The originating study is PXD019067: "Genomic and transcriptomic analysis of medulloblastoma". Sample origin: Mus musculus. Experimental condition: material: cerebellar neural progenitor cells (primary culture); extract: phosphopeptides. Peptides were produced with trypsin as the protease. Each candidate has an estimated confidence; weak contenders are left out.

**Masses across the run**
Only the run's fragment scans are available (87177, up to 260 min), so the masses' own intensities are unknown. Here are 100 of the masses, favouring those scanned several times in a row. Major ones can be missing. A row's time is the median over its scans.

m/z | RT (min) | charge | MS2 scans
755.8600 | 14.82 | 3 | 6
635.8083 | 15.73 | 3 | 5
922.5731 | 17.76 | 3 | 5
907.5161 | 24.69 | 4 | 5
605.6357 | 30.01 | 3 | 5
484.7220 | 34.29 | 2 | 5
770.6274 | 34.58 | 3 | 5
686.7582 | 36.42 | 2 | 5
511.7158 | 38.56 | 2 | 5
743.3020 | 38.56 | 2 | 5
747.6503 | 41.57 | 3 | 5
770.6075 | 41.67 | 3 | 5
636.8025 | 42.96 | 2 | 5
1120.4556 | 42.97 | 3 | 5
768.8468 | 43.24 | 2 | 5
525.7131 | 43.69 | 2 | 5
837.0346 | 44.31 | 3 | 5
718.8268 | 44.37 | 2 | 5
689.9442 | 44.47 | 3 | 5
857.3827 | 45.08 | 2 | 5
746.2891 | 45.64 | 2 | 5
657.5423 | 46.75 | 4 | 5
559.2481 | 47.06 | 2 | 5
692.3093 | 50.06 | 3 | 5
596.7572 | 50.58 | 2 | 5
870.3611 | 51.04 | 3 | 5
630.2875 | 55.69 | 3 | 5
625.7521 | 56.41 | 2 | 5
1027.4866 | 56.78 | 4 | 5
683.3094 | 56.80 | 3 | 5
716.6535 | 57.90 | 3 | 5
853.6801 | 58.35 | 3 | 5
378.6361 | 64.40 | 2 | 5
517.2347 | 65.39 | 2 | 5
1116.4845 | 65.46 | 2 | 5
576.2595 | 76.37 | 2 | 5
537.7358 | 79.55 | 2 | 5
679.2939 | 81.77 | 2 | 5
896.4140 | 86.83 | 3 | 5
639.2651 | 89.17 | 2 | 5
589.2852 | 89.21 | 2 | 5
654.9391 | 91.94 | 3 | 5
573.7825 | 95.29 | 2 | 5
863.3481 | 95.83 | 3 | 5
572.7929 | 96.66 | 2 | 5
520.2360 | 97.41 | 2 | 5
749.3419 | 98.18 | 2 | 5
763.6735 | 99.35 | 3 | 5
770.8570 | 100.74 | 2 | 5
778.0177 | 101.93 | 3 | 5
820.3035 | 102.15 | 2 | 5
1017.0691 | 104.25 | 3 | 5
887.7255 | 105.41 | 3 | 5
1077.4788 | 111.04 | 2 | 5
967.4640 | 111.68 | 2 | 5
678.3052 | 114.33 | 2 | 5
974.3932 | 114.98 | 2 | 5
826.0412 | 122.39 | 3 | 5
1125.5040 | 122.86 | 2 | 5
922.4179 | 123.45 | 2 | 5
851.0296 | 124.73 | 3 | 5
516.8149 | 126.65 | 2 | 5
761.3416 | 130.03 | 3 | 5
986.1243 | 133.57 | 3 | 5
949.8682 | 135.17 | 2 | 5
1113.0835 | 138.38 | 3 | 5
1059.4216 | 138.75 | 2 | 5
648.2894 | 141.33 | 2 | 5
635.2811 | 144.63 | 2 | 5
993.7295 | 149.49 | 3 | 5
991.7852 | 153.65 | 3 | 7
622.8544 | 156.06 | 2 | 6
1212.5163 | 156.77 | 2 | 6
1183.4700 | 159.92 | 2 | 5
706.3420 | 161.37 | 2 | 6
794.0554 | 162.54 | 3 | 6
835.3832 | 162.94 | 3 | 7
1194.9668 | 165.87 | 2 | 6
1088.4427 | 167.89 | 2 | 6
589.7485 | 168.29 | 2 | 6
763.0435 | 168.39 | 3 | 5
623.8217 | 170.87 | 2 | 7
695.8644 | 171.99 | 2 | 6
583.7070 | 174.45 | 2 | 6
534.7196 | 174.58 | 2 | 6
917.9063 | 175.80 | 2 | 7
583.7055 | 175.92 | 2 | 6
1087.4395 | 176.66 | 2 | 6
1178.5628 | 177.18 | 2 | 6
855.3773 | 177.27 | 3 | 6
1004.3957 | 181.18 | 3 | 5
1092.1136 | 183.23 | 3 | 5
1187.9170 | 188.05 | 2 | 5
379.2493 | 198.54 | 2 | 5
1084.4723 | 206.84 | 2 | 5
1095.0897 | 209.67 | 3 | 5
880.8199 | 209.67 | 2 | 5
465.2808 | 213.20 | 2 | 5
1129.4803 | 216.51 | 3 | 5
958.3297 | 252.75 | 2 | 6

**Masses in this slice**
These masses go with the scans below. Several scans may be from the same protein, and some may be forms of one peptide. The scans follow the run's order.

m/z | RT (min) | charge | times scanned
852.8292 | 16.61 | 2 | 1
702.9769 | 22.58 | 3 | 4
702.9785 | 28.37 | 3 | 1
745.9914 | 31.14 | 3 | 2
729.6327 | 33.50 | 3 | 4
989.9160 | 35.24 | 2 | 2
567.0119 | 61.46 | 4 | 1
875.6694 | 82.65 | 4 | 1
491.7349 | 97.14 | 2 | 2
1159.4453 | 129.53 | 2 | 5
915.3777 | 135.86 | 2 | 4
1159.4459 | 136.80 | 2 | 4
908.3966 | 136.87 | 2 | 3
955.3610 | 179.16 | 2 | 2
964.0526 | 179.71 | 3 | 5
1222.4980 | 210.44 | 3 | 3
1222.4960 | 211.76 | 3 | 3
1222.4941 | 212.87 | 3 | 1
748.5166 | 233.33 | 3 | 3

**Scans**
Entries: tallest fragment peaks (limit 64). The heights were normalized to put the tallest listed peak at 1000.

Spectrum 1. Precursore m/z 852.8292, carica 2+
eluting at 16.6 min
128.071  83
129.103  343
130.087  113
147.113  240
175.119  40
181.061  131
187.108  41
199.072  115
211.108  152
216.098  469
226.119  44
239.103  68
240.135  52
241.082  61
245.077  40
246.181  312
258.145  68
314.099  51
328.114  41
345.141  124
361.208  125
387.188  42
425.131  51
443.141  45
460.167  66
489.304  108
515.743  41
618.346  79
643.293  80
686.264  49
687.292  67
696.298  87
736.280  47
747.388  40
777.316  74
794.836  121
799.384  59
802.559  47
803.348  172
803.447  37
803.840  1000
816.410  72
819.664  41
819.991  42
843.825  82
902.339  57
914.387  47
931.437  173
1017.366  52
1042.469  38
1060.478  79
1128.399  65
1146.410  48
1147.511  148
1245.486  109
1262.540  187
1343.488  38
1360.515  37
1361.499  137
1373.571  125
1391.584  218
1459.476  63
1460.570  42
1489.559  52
Candidate sequences:
1. SQEDSEDS[Phospho]EEKDVK - 99%
Matched peaks:
| m/z | ion |
|---|---|
| 129.10 | y1-18 |
| 130.09 | y1-17 |
| 147.11 | y1 |
| 199.07 | b2-17 |
| 216.10 | b2 |
| 240.14 | internal EK-18 |
| 245.08 | internal ED |
| 246.18 | y2 |
| 258.15 | internal EK |
| 328.11 | b3-17 |
| 345.14 | b3 |
| 361.21 | y3 |
| 387.19 | internal EEK |
| 443.14 | b4-17 |
| 460.17 | b4 |
| 489.30 | y4 |
| 618.35 | y5 |
| 696.30 | y12-98^2 |
| 736.28 | y12-18^2 |
| 747.39 | y6 |
| 803.84 | prec-98^2 |
| 816.41 | y7-98 |
| 843.83 | prec-18^2 |
| 914.39 | y7 |
| 931.44 | y8-98 |
| 1060.48 | y9-98 |
| 1147.51 | y10-98 |
| 1245.49 | y10 |
| 1262.54 | y11-98 |
| 1343.49 | y11-17 |
| 1360.52 | y11 |
| 1361.50 | b12-98 |
| 1391.58 | y12-98 |
| 1459.48 | b12 |
| 1460.57 | b13-98 |
| 1489.56 | y12 |

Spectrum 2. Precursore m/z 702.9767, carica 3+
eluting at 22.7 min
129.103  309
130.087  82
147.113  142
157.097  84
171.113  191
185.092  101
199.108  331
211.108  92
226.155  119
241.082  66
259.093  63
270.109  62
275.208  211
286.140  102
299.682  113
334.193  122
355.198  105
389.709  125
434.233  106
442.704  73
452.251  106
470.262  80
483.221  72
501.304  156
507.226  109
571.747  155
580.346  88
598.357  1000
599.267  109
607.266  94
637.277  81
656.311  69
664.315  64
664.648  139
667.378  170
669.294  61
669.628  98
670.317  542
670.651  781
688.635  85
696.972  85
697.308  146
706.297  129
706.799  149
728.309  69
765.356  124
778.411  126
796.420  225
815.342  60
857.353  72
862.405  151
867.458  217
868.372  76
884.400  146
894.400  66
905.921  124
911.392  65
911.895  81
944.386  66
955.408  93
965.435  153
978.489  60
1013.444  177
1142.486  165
Candidate sequences:
1. TPSPKEEDEEAES[Phospho]PPEKK - 99%
Matched peaks:
| m/z | ion |
|---|---|
| 129.10 | y1-18 |
| 130.09 | y1-17 |
| 147.11 | y1 |
| 157.10 | internal PS-28 |
| 171.11 | a2 |
| 185.09 | internal PS |
| 199.11 | b2 |
| 226.16 | internal PK |
| 241.08 | internal EE-18 |
| 259.09 | internal EE |
| 275.21 | y2 |
| 286.14 | b3 |
| 299.68 | y5^2 |
| 334.19 | y6-98^2 |
| 355.20 | internal PKE |
| 434.23 | y8-98^2 |
| 442.70 | b8^2 |
| 452.25 | internal PPEK |
| 483.22 | y8^2 |
| 501.30 | y4 |
| 507.23 | b9^2 |
| 571.75 | b10^2 |
| 580.35 | y5-18 |
| 598.36 | y5 |
| 599.27 | internal PKEED |
| 607.27 | b11^2 |
| 667.38 | y6-98 |
| 669.29 | y17^3 |
| 669.63 | y17^3 iso1 |
| 670.32 | prec-98^3 |
| 670.65 | prec-98^3 iso1 |
| 696.97 | prec-18^3 |
| 697.31 | prec-17^3 |
| 706.30 | b13-98^2 |
| 706.80 | b13-98^2 iso1 |
| 728.31 | internal PKEEDE |
| 765.36 | y6 |
| 796.42 | y7-98 |
| 862.41 | y15-98^2 |
| 867.46 | y8-98 |
| 884.40 | b8 |
| 894.40 | y7 |
| 905.92 | y16-98^2 |
| 911.39 | y15^2 |
| 911.90 | y15^2 iso1 |
| 965.44 | y8 |
| 1013.44 | b9 |
| 1142.49 | b10 |

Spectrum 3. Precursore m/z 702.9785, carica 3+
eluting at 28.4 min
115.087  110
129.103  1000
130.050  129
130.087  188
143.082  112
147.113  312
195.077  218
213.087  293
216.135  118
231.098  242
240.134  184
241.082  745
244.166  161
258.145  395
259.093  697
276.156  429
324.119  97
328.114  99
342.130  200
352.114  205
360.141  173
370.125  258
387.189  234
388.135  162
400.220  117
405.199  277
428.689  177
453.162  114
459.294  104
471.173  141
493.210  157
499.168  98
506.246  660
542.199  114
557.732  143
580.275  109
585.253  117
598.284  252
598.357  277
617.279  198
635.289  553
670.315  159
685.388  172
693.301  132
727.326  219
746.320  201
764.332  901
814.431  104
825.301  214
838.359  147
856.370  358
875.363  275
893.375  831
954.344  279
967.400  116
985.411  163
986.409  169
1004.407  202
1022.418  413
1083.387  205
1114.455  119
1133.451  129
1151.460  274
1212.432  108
Candidate sequences:
1. T[Phospho]PSPKEEDEEAESPPEKK - 40%
2. TPS[Phospho]PKEEDEEAESPPEKK - 15%
3. something unlisted - 45%
The site of the modification is ambiguous.
Matched peaks, taking the likeliest candidate:
| m/z | ion |
|---|---|
| 129.10 | y1-18 |
| 130.09 | y1-17 |
| 147.11 | y1 |
| 598.36 | y5 |
| 670.32 | prec-98^3 |
| 685.39 | y6 |
| 814.43 | y7 |

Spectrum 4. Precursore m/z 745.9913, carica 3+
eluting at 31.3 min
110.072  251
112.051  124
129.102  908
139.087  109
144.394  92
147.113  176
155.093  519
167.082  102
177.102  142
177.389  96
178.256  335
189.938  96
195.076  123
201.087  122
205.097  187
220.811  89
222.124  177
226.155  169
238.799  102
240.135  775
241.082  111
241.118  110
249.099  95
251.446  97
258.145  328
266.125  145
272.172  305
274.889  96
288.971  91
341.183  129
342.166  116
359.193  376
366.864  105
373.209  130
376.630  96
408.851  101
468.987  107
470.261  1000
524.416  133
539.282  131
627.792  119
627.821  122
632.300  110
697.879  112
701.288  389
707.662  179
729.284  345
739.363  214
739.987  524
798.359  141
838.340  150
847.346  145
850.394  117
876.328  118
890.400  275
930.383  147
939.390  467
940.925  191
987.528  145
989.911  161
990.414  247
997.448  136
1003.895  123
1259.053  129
Candidate sequences:
1. EKTPSPKEEDEEAES[Phospho]PPEK - 99%
Matched peaks:
| m/z | ion |
|---|---|
| 129.10 | y1-18 |
| 147.11 | y1 |
| 201.09 | internal EA |
| 226.16 | internal PK |
| 240.14 | b2-18 |
| 241.12 | b2-17 |
| 258.15 | b2 |
| 341.18 | b3-18 |
| 342.17 | b3-17 |
| 359.19 | b3 |
| 373.21 | y3 |
| 470.26 | y4 |
| 539.28 | y5-98 |
| 739.36 | y7-98 |
| 739.99 | prec-18^3 |
| 798.36 | y14-98^2 |
| 838.34 | y14-18^2 |
| 847.35 | y14^2 |
| 890.40 | y16-98^2 |
| 930.38 | y16-18^2 |
| 939.39 | y16^2 |
| 940.93 | y17-98^2 |
| 989.91 | y17^2 |
| 990.41 | y17^2 iso1 |
| 997.45 | y9-98 |

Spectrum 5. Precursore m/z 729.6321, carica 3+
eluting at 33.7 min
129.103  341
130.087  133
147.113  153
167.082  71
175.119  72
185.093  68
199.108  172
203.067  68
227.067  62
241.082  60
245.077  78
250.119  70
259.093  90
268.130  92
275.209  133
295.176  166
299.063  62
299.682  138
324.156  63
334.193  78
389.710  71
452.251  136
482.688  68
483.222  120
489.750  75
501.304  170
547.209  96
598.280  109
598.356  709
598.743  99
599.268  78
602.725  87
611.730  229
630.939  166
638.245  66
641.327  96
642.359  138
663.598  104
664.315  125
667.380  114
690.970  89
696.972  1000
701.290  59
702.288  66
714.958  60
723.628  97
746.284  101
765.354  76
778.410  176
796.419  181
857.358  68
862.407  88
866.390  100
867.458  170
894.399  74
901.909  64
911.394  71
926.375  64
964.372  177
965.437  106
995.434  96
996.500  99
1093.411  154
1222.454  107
Against scan 2, this peptide measures about 79.97 Da heavier. The peaks in common include scan 2's y4, y5, y5^2, y6, y7, y8, y8^2 and y15^2. Moved by the same mass, divided by the ion's charge: scan 2's b8 to 964.37, b8^2 to 482.69, b9 to 1093.41, b9^2 to 547.21, b10 to 1222.45.
Candidate sequences:
1. TPS[Phospho]PKEEDEEAES[Phospho]PPEKK - 90%
2. T[Phospho]PSPKEEDEEAES[Phospho]PPEKK - 10%
The site of the modification is ambiguous.
Matched peaks, taking the likeliest candidate:
| m/z | ion |
|---|---|
| 129.10 | y1-18 |
| 130.09 | y1-17 |
| 147.11 | y1 |
| 199.11 | b2 |
| 227.07 | internal ED-18 |
| 241.08 | internal EE-18 |
| 245.08 | internal ED |
| 259.09 | internal EE |
| 268.13 | b3-98 |
| 275.21 | y2 |
| 299.68 | y5^2 |
| 324.16 | internal PPE |
| 334.19 | y6-98^2 |
| 452.25 | internal PPEK |
| 482.69 | b8^2 |
| 483.22 | y8^2 |
| 501.30 | y4 |
| 547.21 | b9^2 |
| 598.36 | y5 |
| 599.27 | internal PKEED |
| 602.73 | b10-18^2 |
| 611.73 | b10^2 |
| 638.25 | b11-18^2 |
| 663.60 | y16^3 |
| 667.38 | y6-98 |
| 696.97 | prec-98^3 |
| 702.29 | b6-18 |
| 723.63 | prec-18^3 |
| 746.28 | b13-98^2 |
| 765.35 | y6 |
| 796.42 | y7-98 |
| 862.41 | y15-98^2 |
| 866.39 | b8-98 |
| 867.46 | y8-98 |
| 894.40 | y7 |
| 911.39 | y15^2 |
| 964.37 | b8 |
| 965.44 | y8 |
| 995.43 | b9-98 |
| 996.50 | y9-98 |
| 1093.41 | b9 |
| 1222.45 | b10 |

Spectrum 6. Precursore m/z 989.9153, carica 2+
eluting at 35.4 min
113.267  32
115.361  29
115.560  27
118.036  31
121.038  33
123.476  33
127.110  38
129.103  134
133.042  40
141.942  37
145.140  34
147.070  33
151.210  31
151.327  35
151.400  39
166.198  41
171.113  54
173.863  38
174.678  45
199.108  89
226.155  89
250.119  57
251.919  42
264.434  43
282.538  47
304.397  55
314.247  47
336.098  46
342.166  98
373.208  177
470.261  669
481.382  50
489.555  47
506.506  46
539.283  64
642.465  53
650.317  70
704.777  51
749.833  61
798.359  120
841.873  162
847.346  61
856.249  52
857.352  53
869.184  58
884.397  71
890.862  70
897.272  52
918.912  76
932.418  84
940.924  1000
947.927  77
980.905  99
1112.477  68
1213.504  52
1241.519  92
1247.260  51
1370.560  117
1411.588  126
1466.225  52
Against scan 2, this peptide measures about 128.09 Da lighter. Recurring here: scan 2's b2 and b8. Moved by the same mass, divided by the ion's charge: scan 2's y4 to 373.21 (y3 here), y5 to 470.26 (y4 here), y15^2 to 847.35 (y14^2 here).
Candidate sequences:
1. TPSPKEEDEEAES[Phospho]PPEK - 99%
Matched peaks:
| m/z | ion |
|---|---|
| 129.10 | y1-18 |
| 171.11 | a2 |
| 199.11 | b2 |
| 226.16 | internal PK |
| 373.21 | y3 |
| 470.26 | y4 |
| 539.28 | y5-98 |
| 749.83 | y13-98^2 |
| 798.36 | y14-98^2 |
| 841.87 | y15-98^2 |
| 847.35 | y14^2 |
| 884.40 | b8 |
| 890.86 | y15^2 |
| 940.92 | prec-98^2 |
| 980.91 | prec-18^2 |
| 1112.48 | y10-98 |
| 1241.52 | y11-98 |
| 1370.56 | y12-98 |
| 1411.59 | b13-98 |

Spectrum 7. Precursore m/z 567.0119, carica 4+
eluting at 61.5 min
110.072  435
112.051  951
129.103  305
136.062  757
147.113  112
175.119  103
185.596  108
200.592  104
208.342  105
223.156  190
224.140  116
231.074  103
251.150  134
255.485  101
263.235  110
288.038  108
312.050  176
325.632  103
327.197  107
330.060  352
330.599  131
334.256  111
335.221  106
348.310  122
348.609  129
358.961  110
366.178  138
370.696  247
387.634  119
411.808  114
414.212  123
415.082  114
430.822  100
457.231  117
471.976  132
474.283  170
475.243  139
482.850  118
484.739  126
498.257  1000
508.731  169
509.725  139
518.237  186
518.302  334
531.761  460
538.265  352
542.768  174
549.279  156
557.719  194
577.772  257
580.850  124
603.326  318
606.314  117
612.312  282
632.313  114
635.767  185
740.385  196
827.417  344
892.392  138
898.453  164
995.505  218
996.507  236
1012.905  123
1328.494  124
Candidate sequences:
1. HISHQTS[Phospho]VNADPASHEIWR - 70%
2. HISHQT[Phospho]SVNADPASHEIWR - 25%
The site of the modification is ambiguous.
Matched peaks, taking the likeliest candidate:
| m/z | ion |
|---|---|
| 110.07 | H immonium |
| 175.12 | y1 |
| 223.16 | a2 |
| 251.15 | b2 |
| 370.70 | y5^2 |
| 414.21 | y6^2 |
| 457.23 | b4-18 |
| 474.28 | y3 |
| 475.24 | b4 |
| 498.26 | y8^2 |
| 603.33 | y4 |
| 635.77 | b11^2 |
| 740.39 | y5 |
| 827.42 | y6 |
| 898.45 | y7 |
| 995.51 | y8 |
| 996.51 | y8 iso1 |

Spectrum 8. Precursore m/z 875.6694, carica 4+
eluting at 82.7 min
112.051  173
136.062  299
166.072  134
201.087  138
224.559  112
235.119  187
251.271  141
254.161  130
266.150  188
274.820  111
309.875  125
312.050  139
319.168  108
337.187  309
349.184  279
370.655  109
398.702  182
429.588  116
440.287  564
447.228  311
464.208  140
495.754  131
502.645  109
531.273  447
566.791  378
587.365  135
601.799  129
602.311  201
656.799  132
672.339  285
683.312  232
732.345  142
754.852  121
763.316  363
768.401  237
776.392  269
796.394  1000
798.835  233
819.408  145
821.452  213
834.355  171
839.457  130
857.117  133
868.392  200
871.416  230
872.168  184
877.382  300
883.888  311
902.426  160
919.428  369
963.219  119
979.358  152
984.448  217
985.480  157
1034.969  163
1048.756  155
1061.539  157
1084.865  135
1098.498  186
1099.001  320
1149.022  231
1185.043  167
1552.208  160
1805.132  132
Candidate sequences:
1. RPGNEELPPAAATGATSLVAAPHSSSSS[Phospho]PSKDSSR - 55%
2. RPGNEELPPAAATGATSLVAAPHS[Phospho]SSSSPSKDSSR - 10%
3. RPGNEELPPAAATGATSLVAAPHSSSS[Phospho]SPSKDSSR - 10%
4. RPGNEELPPAAATGATSLVAAPHSSS[Phospho]SSPSKDSSR - 10%
The site of the modification is ambiguous.
Matched peaks, taking the likeliest candidate:
| m/z | ion |
|---|---|
| 235.12 | internal PH |
| 254.16 | b2 |
| 266.15 | internal PPA |
| 337.19 | internal PPAA |
| 349.18 | y3 |
| 398.70 | b7^2 |
| 447.23 | b8^2 |
| 464.21 | y4 |
| 495.75 | b9^2 |
| 531.27 | b10^2 |
| 566.79 | b11^2 |
| 602.31 | b12^2 |
| 672.34 | b14-18^2 |
| 683.31 | b6 |
| 763.32 | y14^2 |
| 768.40 | a7 |
| 776.39 | y7 |
| 796.39 | b7 |
| 798.84 | y15^2 |
| 834.36 | y16^2 |
| 871.42 | prec-17^4 |
| 883.89 | y17^2 |
| 985.48 | y20-98^2 |
| 1061.54 | b10 |
| 1098.50 | y22^2 |
| 1099.00 | y22^2 iso1 |
| 1149.02 | y23^2 |

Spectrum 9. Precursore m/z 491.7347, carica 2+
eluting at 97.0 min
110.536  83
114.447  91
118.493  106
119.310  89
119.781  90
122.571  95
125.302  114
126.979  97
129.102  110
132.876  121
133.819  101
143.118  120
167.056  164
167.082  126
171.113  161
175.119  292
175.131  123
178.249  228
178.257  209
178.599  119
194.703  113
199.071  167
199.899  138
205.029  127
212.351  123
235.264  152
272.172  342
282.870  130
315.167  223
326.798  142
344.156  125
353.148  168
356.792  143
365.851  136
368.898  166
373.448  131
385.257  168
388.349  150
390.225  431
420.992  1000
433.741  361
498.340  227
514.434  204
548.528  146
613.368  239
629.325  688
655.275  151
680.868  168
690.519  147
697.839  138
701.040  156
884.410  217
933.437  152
Candidate sequences:
1. ST[Phospho]TDLLPR - 45%
2. S[Phospho]TTDLLPR - 35%
3. STT[Phospho]DLLPR - 10%
The site of the modification is ambiguous.
Matched peaks, taking the likeliest candidate:
| m/z | ion |
|---|---|
| 175.12 | y1 |
| 272.17 | y2 |
| 385.26 | y3 |
| 498.34 | y4 |
| 613.37 | y5 |

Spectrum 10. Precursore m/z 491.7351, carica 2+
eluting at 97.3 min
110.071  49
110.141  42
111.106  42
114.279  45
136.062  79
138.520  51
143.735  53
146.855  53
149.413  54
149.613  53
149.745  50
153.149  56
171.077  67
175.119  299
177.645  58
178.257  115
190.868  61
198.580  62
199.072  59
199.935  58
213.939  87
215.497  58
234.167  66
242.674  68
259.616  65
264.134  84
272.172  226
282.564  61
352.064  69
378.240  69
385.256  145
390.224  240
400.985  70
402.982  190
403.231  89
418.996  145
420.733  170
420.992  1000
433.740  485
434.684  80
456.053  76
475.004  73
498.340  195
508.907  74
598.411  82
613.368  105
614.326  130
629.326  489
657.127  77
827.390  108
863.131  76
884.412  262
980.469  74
Candidate sequences:
1. ST[Phospho]TDLLPR - 50%
2. S[Phospho]TTDLLPR - 45%
The site of the modification is ambiguous.
Matched peaks, taking the likeliest candidate:
| m/z | ion |
|---|---|
| 171.08 | b2-98 |
| 175.12 | y1 |
| 272.17 | y2 |
| 385.26 | y3 |
| 498.34 | y4 |
| 613.37 | y5 |

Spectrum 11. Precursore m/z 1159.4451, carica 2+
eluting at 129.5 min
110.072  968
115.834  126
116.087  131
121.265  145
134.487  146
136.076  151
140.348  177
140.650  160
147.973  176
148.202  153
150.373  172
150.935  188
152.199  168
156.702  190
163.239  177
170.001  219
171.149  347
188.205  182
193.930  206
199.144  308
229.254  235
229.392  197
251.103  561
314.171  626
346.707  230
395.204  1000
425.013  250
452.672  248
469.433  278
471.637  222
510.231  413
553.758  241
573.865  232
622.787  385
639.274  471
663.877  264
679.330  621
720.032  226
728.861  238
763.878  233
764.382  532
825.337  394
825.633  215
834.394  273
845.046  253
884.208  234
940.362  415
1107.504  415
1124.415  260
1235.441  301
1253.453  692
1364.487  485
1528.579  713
Candidate sequences:
1. VVDYSQFQES[Phospho]DDADEDYGR - 99%
Matched peaks:
| m/z | ion |
|---|---|
| 136.08 | Y immonium |
| 171.15 | a2 |
| 199.14 | b2 |
| 314.17 | b3 |
| 395.20 | y3 |
| 510.23 | y4 |
| 639.27 | y5 |
| 825.34 | y7 |
| 940.36 | y8 |
| 1124.42 | y10-98 |
| 1253.45 | y11-98 |
| 1528.58 | y13-98 |

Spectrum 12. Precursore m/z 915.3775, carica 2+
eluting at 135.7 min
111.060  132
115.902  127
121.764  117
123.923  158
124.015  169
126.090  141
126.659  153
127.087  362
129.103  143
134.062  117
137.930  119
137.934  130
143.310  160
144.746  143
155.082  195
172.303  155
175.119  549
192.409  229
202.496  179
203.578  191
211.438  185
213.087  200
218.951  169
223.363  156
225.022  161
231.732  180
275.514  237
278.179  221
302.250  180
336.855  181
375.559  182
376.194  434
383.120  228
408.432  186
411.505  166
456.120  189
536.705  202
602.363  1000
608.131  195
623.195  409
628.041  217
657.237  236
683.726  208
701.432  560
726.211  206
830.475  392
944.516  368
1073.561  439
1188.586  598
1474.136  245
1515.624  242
Candidate sequences:
1. EESS[Phospho]EDENEVSNILR - 50%
2. EES[Phospho]SEDENEVSNILR - 50%
The site of the modification is ambiguous.
Matched peaks, taking the likeliest candidate:
| m/z | ion |
|---|---|
| 175.12 | y1 |
| 602.36 | y5 |
| 701.43 | y6 |
| 830.48 | y7 |
| 944.52 | y8 |
| 1073.56 | y9 |
| 1188.59 | y10 |

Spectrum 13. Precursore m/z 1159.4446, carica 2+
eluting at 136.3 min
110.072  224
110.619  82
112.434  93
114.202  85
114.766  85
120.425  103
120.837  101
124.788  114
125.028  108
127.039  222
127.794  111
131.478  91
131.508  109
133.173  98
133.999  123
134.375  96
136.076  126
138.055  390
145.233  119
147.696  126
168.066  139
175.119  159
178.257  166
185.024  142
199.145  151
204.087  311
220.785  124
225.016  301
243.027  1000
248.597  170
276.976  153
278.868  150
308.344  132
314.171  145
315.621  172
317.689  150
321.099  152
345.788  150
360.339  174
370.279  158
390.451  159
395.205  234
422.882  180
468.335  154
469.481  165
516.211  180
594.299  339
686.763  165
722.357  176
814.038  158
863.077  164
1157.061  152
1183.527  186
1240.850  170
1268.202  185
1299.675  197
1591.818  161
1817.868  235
Same precursor as scan 11, but 7 min later. Shared peaks include scan 11's b2, b3 and y3.
Candidate sequences:
1. VVDYSQFQES[Phospho]DDADEDYGR - 50%
2. something unlisted - 50%
Matched peaks:
| m/z | ion |
|---|---|
| 136.08 | Y immonium |
| 175.12 | y1 |
| 199.15 | b2 |
| 314.17 | b3 |
| 395.21 | y3 |

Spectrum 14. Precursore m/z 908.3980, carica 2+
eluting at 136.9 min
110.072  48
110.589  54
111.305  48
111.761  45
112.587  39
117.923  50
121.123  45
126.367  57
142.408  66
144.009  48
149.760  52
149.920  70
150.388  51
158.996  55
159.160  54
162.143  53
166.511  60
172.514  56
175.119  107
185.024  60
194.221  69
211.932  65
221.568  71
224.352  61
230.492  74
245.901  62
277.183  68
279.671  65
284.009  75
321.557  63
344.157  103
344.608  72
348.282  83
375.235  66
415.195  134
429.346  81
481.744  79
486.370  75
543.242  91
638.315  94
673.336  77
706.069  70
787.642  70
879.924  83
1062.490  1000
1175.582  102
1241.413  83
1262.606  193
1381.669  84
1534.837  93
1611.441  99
Candidate sequences:
1. LGS[Phospho]SESLPC[Carbamidomethyl]TAEELSR - 45%
2. LGSS[Phospho]ESLPC[Carbamidomethyl]TAEELSR - 45%
The site of the modification is ambiguous.
Matched peaks, taking the likeliest candidate:
| m/z | ion |
|---|---|
| 175.12 | y1 |
| 375.24 | y3 |
| 543.24 | b6-98 |
| 1062.49 | y9 |
| 1175.58 | y10 |
| 1262.61 | y11 |

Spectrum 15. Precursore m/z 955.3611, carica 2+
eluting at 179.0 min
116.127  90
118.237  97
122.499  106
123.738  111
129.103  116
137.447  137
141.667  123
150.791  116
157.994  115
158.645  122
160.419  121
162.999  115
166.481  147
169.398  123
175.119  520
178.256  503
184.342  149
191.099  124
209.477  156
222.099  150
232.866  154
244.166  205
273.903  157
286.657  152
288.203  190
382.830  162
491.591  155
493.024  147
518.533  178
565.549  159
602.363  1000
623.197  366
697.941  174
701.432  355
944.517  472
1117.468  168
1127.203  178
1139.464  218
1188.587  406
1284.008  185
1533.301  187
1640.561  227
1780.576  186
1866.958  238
Candidate sequences:
1. EES[Phospho]S[Phospho]EDENEVSNILR - 90%
Matched peaks:
| m/z | ion |
|---|---|
| 175.12 | y1 |
| 288.20 | y2 |
| 602.36 | y5 |
| 701.43 | y6 |
| 944.52 | y8 |
| 1188.59 | y10 |

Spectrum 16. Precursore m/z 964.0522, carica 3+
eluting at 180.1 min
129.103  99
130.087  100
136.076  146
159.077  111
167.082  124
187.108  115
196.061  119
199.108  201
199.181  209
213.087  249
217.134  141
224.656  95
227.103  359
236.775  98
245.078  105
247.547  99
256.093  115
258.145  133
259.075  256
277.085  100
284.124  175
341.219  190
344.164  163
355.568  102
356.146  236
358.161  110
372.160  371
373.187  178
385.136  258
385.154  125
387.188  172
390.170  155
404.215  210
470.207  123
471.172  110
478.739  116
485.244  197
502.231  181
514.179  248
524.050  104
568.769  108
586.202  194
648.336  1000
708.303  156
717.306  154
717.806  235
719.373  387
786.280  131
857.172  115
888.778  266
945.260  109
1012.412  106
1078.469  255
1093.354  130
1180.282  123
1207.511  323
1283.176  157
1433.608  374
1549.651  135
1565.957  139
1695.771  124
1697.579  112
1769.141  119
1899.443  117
Candidate sequences:
1. EM[Oxidation]LLEDVGS[Phospho]EEEPEEDDEAPFQEK - 90%
Matched peaks:
| m/z | ion |
|---|---|
| 129.10 | y1-18 |
| 130.09 | y1-17 |
| 213.09 | b2-64 |
| 258.15 | y2-18 |
| 259.08 | b2-18 |
| 277.09 | b2 |
| 356.15 | internal EEP |
| 358.16 | internal LED |
| 372.16 | b3-18 |
| 373.19 | internal PFQ |
| 387.19 | y3-17 |
| 390.17 | b3 |
| 404.22 | y3 |
| 471.17 | internal PEED |
| 485.24 | b4-18 |
| 502.23 | internal PFQE |
| 586.20 | internal PEEDD |
| 648.34 | y5 |
| 708.30 | y12-18^2 |
| 717.31 | y12^2 |
| 717.81 | y12^2 iso1 |
| 719.37 | y6 |
| 1078.47 | y9 |
| 1207.51 | y10 |
| 1433.61 | y12 |

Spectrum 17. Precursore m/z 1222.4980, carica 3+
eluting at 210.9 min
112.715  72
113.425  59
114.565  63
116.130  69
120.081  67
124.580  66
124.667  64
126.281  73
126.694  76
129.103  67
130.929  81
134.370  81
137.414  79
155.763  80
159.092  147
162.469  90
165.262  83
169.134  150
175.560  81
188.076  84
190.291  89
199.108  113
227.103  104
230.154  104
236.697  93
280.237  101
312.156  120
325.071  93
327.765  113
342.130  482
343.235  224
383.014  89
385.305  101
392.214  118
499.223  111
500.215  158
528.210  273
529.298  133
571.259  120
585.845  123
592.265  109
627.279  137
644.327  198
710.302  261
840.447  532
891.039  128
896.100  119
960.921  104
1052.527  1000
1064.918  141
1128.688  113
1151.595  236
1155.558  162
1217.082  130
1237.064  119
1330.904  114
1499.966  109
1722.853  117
Candidate sequences:
1. T[Phospho]DPAC[Carbamidomethyl]LETGQDSEDDSGEPEDWVPDPVDADPVK - 20%
2. TDPAC[Carbamidomethyl]LET[Phospho]GQDSEDDSGEPEDWVPDPVDADPVK - 15%
3. TDPAC[Carbamidomethyl]LETGQDS[Phospho]EDDSGEPEDWVPDPVDADPVK - 15%
4. TDPAC[Carbamidomethyl]LETGQDSEDDS[Phospho]GEPEDWVPDPVDADPVK - 10%
5. something unlisted - 40%
The site of the modification is ambiguous.
Matched peaks, taking the likeliest candidate:
| m/z | ion |
|---|---|
| 129.10 | y1-18 |
| 159.09 | W immonium |
| 312.16 | internal VPD |
| 342.13 | internal PED |
| 343.24 | y3 |
| 528.21 | internal PEDW |
| 529.30 | y5 |
| 571.26 | internal PAC[Carbamidomethyl]LE |
| 627.28 | internal PEDWV |
| 644.33 | y6 |
| 840.45 | y8 |
| 1052.53 | y10 |
| 1151.60 | y11 |

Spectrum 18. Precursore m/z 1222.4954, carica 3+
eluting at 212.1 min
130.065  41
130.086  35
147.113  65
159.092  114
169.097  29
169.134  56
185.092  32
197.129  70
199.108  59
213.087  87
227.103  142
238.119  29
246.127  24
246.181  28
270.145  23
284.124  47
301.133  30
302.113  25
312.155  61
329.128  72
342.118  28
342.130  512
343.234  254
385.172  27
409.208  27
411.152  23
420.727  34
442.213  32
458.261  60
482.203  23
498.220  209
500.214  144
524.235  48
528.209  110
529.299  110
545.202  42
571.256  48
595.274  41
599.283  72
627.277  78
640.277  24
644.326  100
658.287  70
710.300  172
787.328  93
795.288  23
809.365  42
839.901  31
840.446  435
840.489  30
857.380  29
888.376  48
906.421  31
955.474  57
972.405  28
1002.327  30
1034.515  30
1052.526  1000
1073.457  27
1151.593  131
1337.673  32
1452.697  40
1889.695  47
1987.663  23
Candidate sequences:
1. TDPAC[Carbamidomethyl]LETGQDS[Phospho]EDDSGEPEDWVPDPVDADPVK - 50%
2. TDPAC[Carbamidomethyl]LETGQDSEDDS[Phospho]GEPEDWVPDPVDADPVK - 45%
The site of the modification is ambiguous.
Matched peaks, taking the likeliest candidate:
| m/z | ion |
|---|---|
| 130.09 | y1-17 |
| 147.11 | y1 |
| 159.09 | W immonium |
| 169.10 | internal PA |
| 169.13 | internal VP-28 |
| 185.09 | internal DP-28 |
| 197.13 | internal VP |
| 199.11 | internal EP-28 |
| 213.09 | internal DP |
| 227.10 | internal EP |
| 246.18 | y2 |
| 284.12 | internal DPA |
| 302.11 | internal DW |
| 312.16 | internal VPD |
| 329.13 | internal PAC[Carbamidomethyl] |
| 342.13 | internal PED |
| 343.23 | y3 |
| 385.17 | b4 |
| 409.21 | internal VPDP |
| 420.73 | y8^2 |
| 442.21 | internal PAC[Carbamidomethyl]L |
| 458.26 | y4 |
| 498.22 | internal PVDAD |
| 524.24 | internal PDPVD |
| 528.21 | internal PEDW |
| 529.30 | y5 |
| 545.20 | b5 |
| 571.26 | internal PAC[Carbamidomethyl]LE |
| 595.27 | internal PDPVDA |
| 627.28 | internal PEDWV |
| 640.28 | b6-18 |
| 644.33 | y6 |
| 658.29 | b6 |
| 787.33 | b7 |
| 839.90 | y15^2 |
| 840.45 | y8 |
| 888.38 | b8 |
| 955.47 | y9 |
| 1034.52 | y10-18 |
| 1052.53 | y10 |
| 1073.46 | b10 |
| 1151.59 | y11 |
| 1337.67 | y12 |
| 1452.70 | y13 |
| 1889.70 | b18-98 |
| 1987.66 | b18 |

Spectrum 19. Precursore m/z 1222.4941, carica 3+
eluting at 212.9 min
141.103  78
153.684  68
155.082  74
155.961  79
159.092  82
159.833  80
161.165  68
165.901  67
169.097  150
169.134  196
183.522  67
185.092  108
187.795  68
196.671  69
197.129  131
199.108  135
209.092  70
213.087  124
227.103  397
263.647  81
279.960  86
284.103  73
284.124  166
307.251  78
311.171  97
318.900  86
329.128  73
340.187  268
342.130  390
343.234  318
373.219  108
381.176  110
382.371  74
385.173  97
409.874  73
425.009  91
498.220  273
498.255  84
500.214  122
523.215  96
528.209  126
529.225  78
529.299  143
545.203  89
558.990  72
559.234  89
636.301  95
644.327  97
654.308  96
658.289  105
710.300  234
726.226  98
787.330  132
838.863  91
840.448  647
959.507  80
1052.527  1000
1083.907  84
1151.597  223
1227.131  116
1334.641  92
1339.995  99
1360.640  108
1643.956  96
Candidate sequences:
1. TDPAC[Carbamidomethyl]LETGQDS[Phospho]EDDSGEPEDWVPDPVDADPVK - 40%
2. TDPAC[Carbamidomethyl]LETGQDSEDDS[Phospho]GEPEDWVPDPVDADPVK - 30%
3. TDPAC[Carbamidomethyl]LET[Phospho]GQDSEDDSGEPEDWVPDPVDADPVK - 20%
The site of the modification is ambiguous.
Matched peaks, taking the likeliest candidate:
| m/z | ion |
|---|---|
| 159.09 | W immonium |
| 284.12 | internal DPA |
| 329.13 | internal PAC[Carbamidomethyl] |
| 342.13 | internal PED |
| 343.23 | y3 |
| 385.17 | b4 |
| 498.22 | internal PVDAD |
| 528.21 | internal PEDW |
| 529.30 | y5 |
| 545.20 | b5 |
| 644.33 | y6 |
| 658.29 | b6 |
| 787.33 | b7 |
| 840.45 | y8 |
| 1052.53 | y10 |
| 1151.60 | y11 |

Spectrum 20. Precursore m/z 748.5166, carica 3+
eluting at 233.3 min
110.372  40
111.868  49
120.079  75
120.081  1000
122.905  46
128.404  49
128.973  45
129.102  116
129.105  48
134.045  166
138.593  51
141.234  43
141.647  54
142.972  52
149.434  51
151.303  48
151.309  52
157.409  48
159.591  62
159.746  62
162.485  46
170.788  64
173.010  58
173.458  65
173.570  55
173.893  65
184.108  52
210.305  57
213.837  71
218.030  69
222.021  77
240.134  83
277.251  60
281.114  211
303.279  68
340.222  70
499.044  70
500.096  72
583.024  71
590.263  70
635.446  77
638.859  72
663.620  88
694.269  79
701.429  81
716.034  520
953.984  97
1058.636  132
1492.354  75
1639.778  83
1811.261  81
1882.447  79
Candidate sequences: not identified

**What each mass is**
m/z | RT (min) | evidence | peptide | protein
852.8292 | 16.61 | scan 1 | SQEDSEDS[Phospho]EEKDVK | Nucks1
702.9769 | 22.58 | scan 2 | TPSPKEEDEEAES[Phospho]PPEKK | Nucks1
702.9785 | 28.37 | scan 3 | T[Phospho]PSPKEEDEEAESPPEKK (only a guess) | Nucks1, if the peptide is right
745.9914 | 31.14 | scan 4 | EKTPSPKEEDEEAES[Phospho]PPEK | Nucks1
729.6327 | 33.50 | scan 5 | TPS[Phospho]PKEEDEEAES[Phospho]PPEKK (site uncertain) | Nucks1
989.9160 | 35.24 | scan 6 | TPSPKEEDEEAES[Phospho]PPEK | Nucks1
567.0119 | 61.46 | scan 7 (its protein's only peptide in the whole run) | HISHQTS[Phospho]VNADPASHEIWR (site uncertain) | Smpd4 (rests on one peptide)
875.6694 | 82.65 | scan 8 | RPGNEELPPAAATGATSLVAAPHSSSSS[Phospho]PSKDSSR (site uncertain) | Gapvd1
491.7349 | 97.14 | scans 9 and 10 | ST[Phospho]TDLLPR (site uncertain) | Prkd2
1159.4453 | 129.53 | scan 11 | VVDYSQFQES[Phospho]DDADEDYGR | Nucks1
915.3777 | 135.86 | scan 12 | EESS[Phospho]EDENEVSNILR (site uncertain) | Otud4
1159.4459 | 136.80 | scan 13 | VVDYSQFQES[Phospho]DDADEDYGR (uncertain) | Nucks1, if the peptide is right
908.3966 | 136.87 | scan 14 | LGS[Phospho]SESLPC[Carbamidomethyl]TAEELSR (site uncertain) | Prkd2
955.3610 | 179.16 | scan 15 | EES[Phospho]S[Phospho]EDENEVSNILR | Otud4
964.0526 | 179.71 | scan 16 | EM[Oxidation]LLEDVGS[Phospho]EEEPEEDDEAPFQEK | Nucks1
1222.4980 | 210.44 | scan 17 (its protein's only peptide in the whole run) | T[Phospho]DPAC[Carbamidomethyl]LETGQDSEDDSGEPEDWVPDPVDADPVK (only a guess) | Anapc2, if the peptide is right (rests on one peptide)
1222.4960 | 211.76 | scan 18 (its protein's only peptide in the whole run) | TDPAC[Carbamidomethyl]LETGQDS[Phospho]EDDSGEPEDWVPDPVDADPVK (site uncertain) | Anapc2 (rests on one peptide)
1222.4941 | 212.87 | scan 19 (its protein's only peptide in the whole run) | TDPAC[Carbamidomethyl]LETGQDS[Phospho]EDDSGEPEDWVPDPVDADPVK (site uncertain) | Anapc2 (rests on one peptide)
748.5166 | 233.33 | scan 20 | no label | -

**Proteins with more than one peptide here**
- Scans 1, 2, 4, 5, 6, 11 and 16: 6 peptides of Nuclear ubiquitous casein and cyclin-dependent kinase substrate 1 (Nucks1, Q80XU3). These scans cover residues 10-28, 54-67, 105-128 and 200-219 of its 234 residues. Scans 3 and 13 may belong here too.
- Scans 9, 10 and 14: 2 peptides of Serine/threonine-protein kinase D2 (Prkd2, Q8BZ03). These scans cover residues 209-232 of its 875 residues.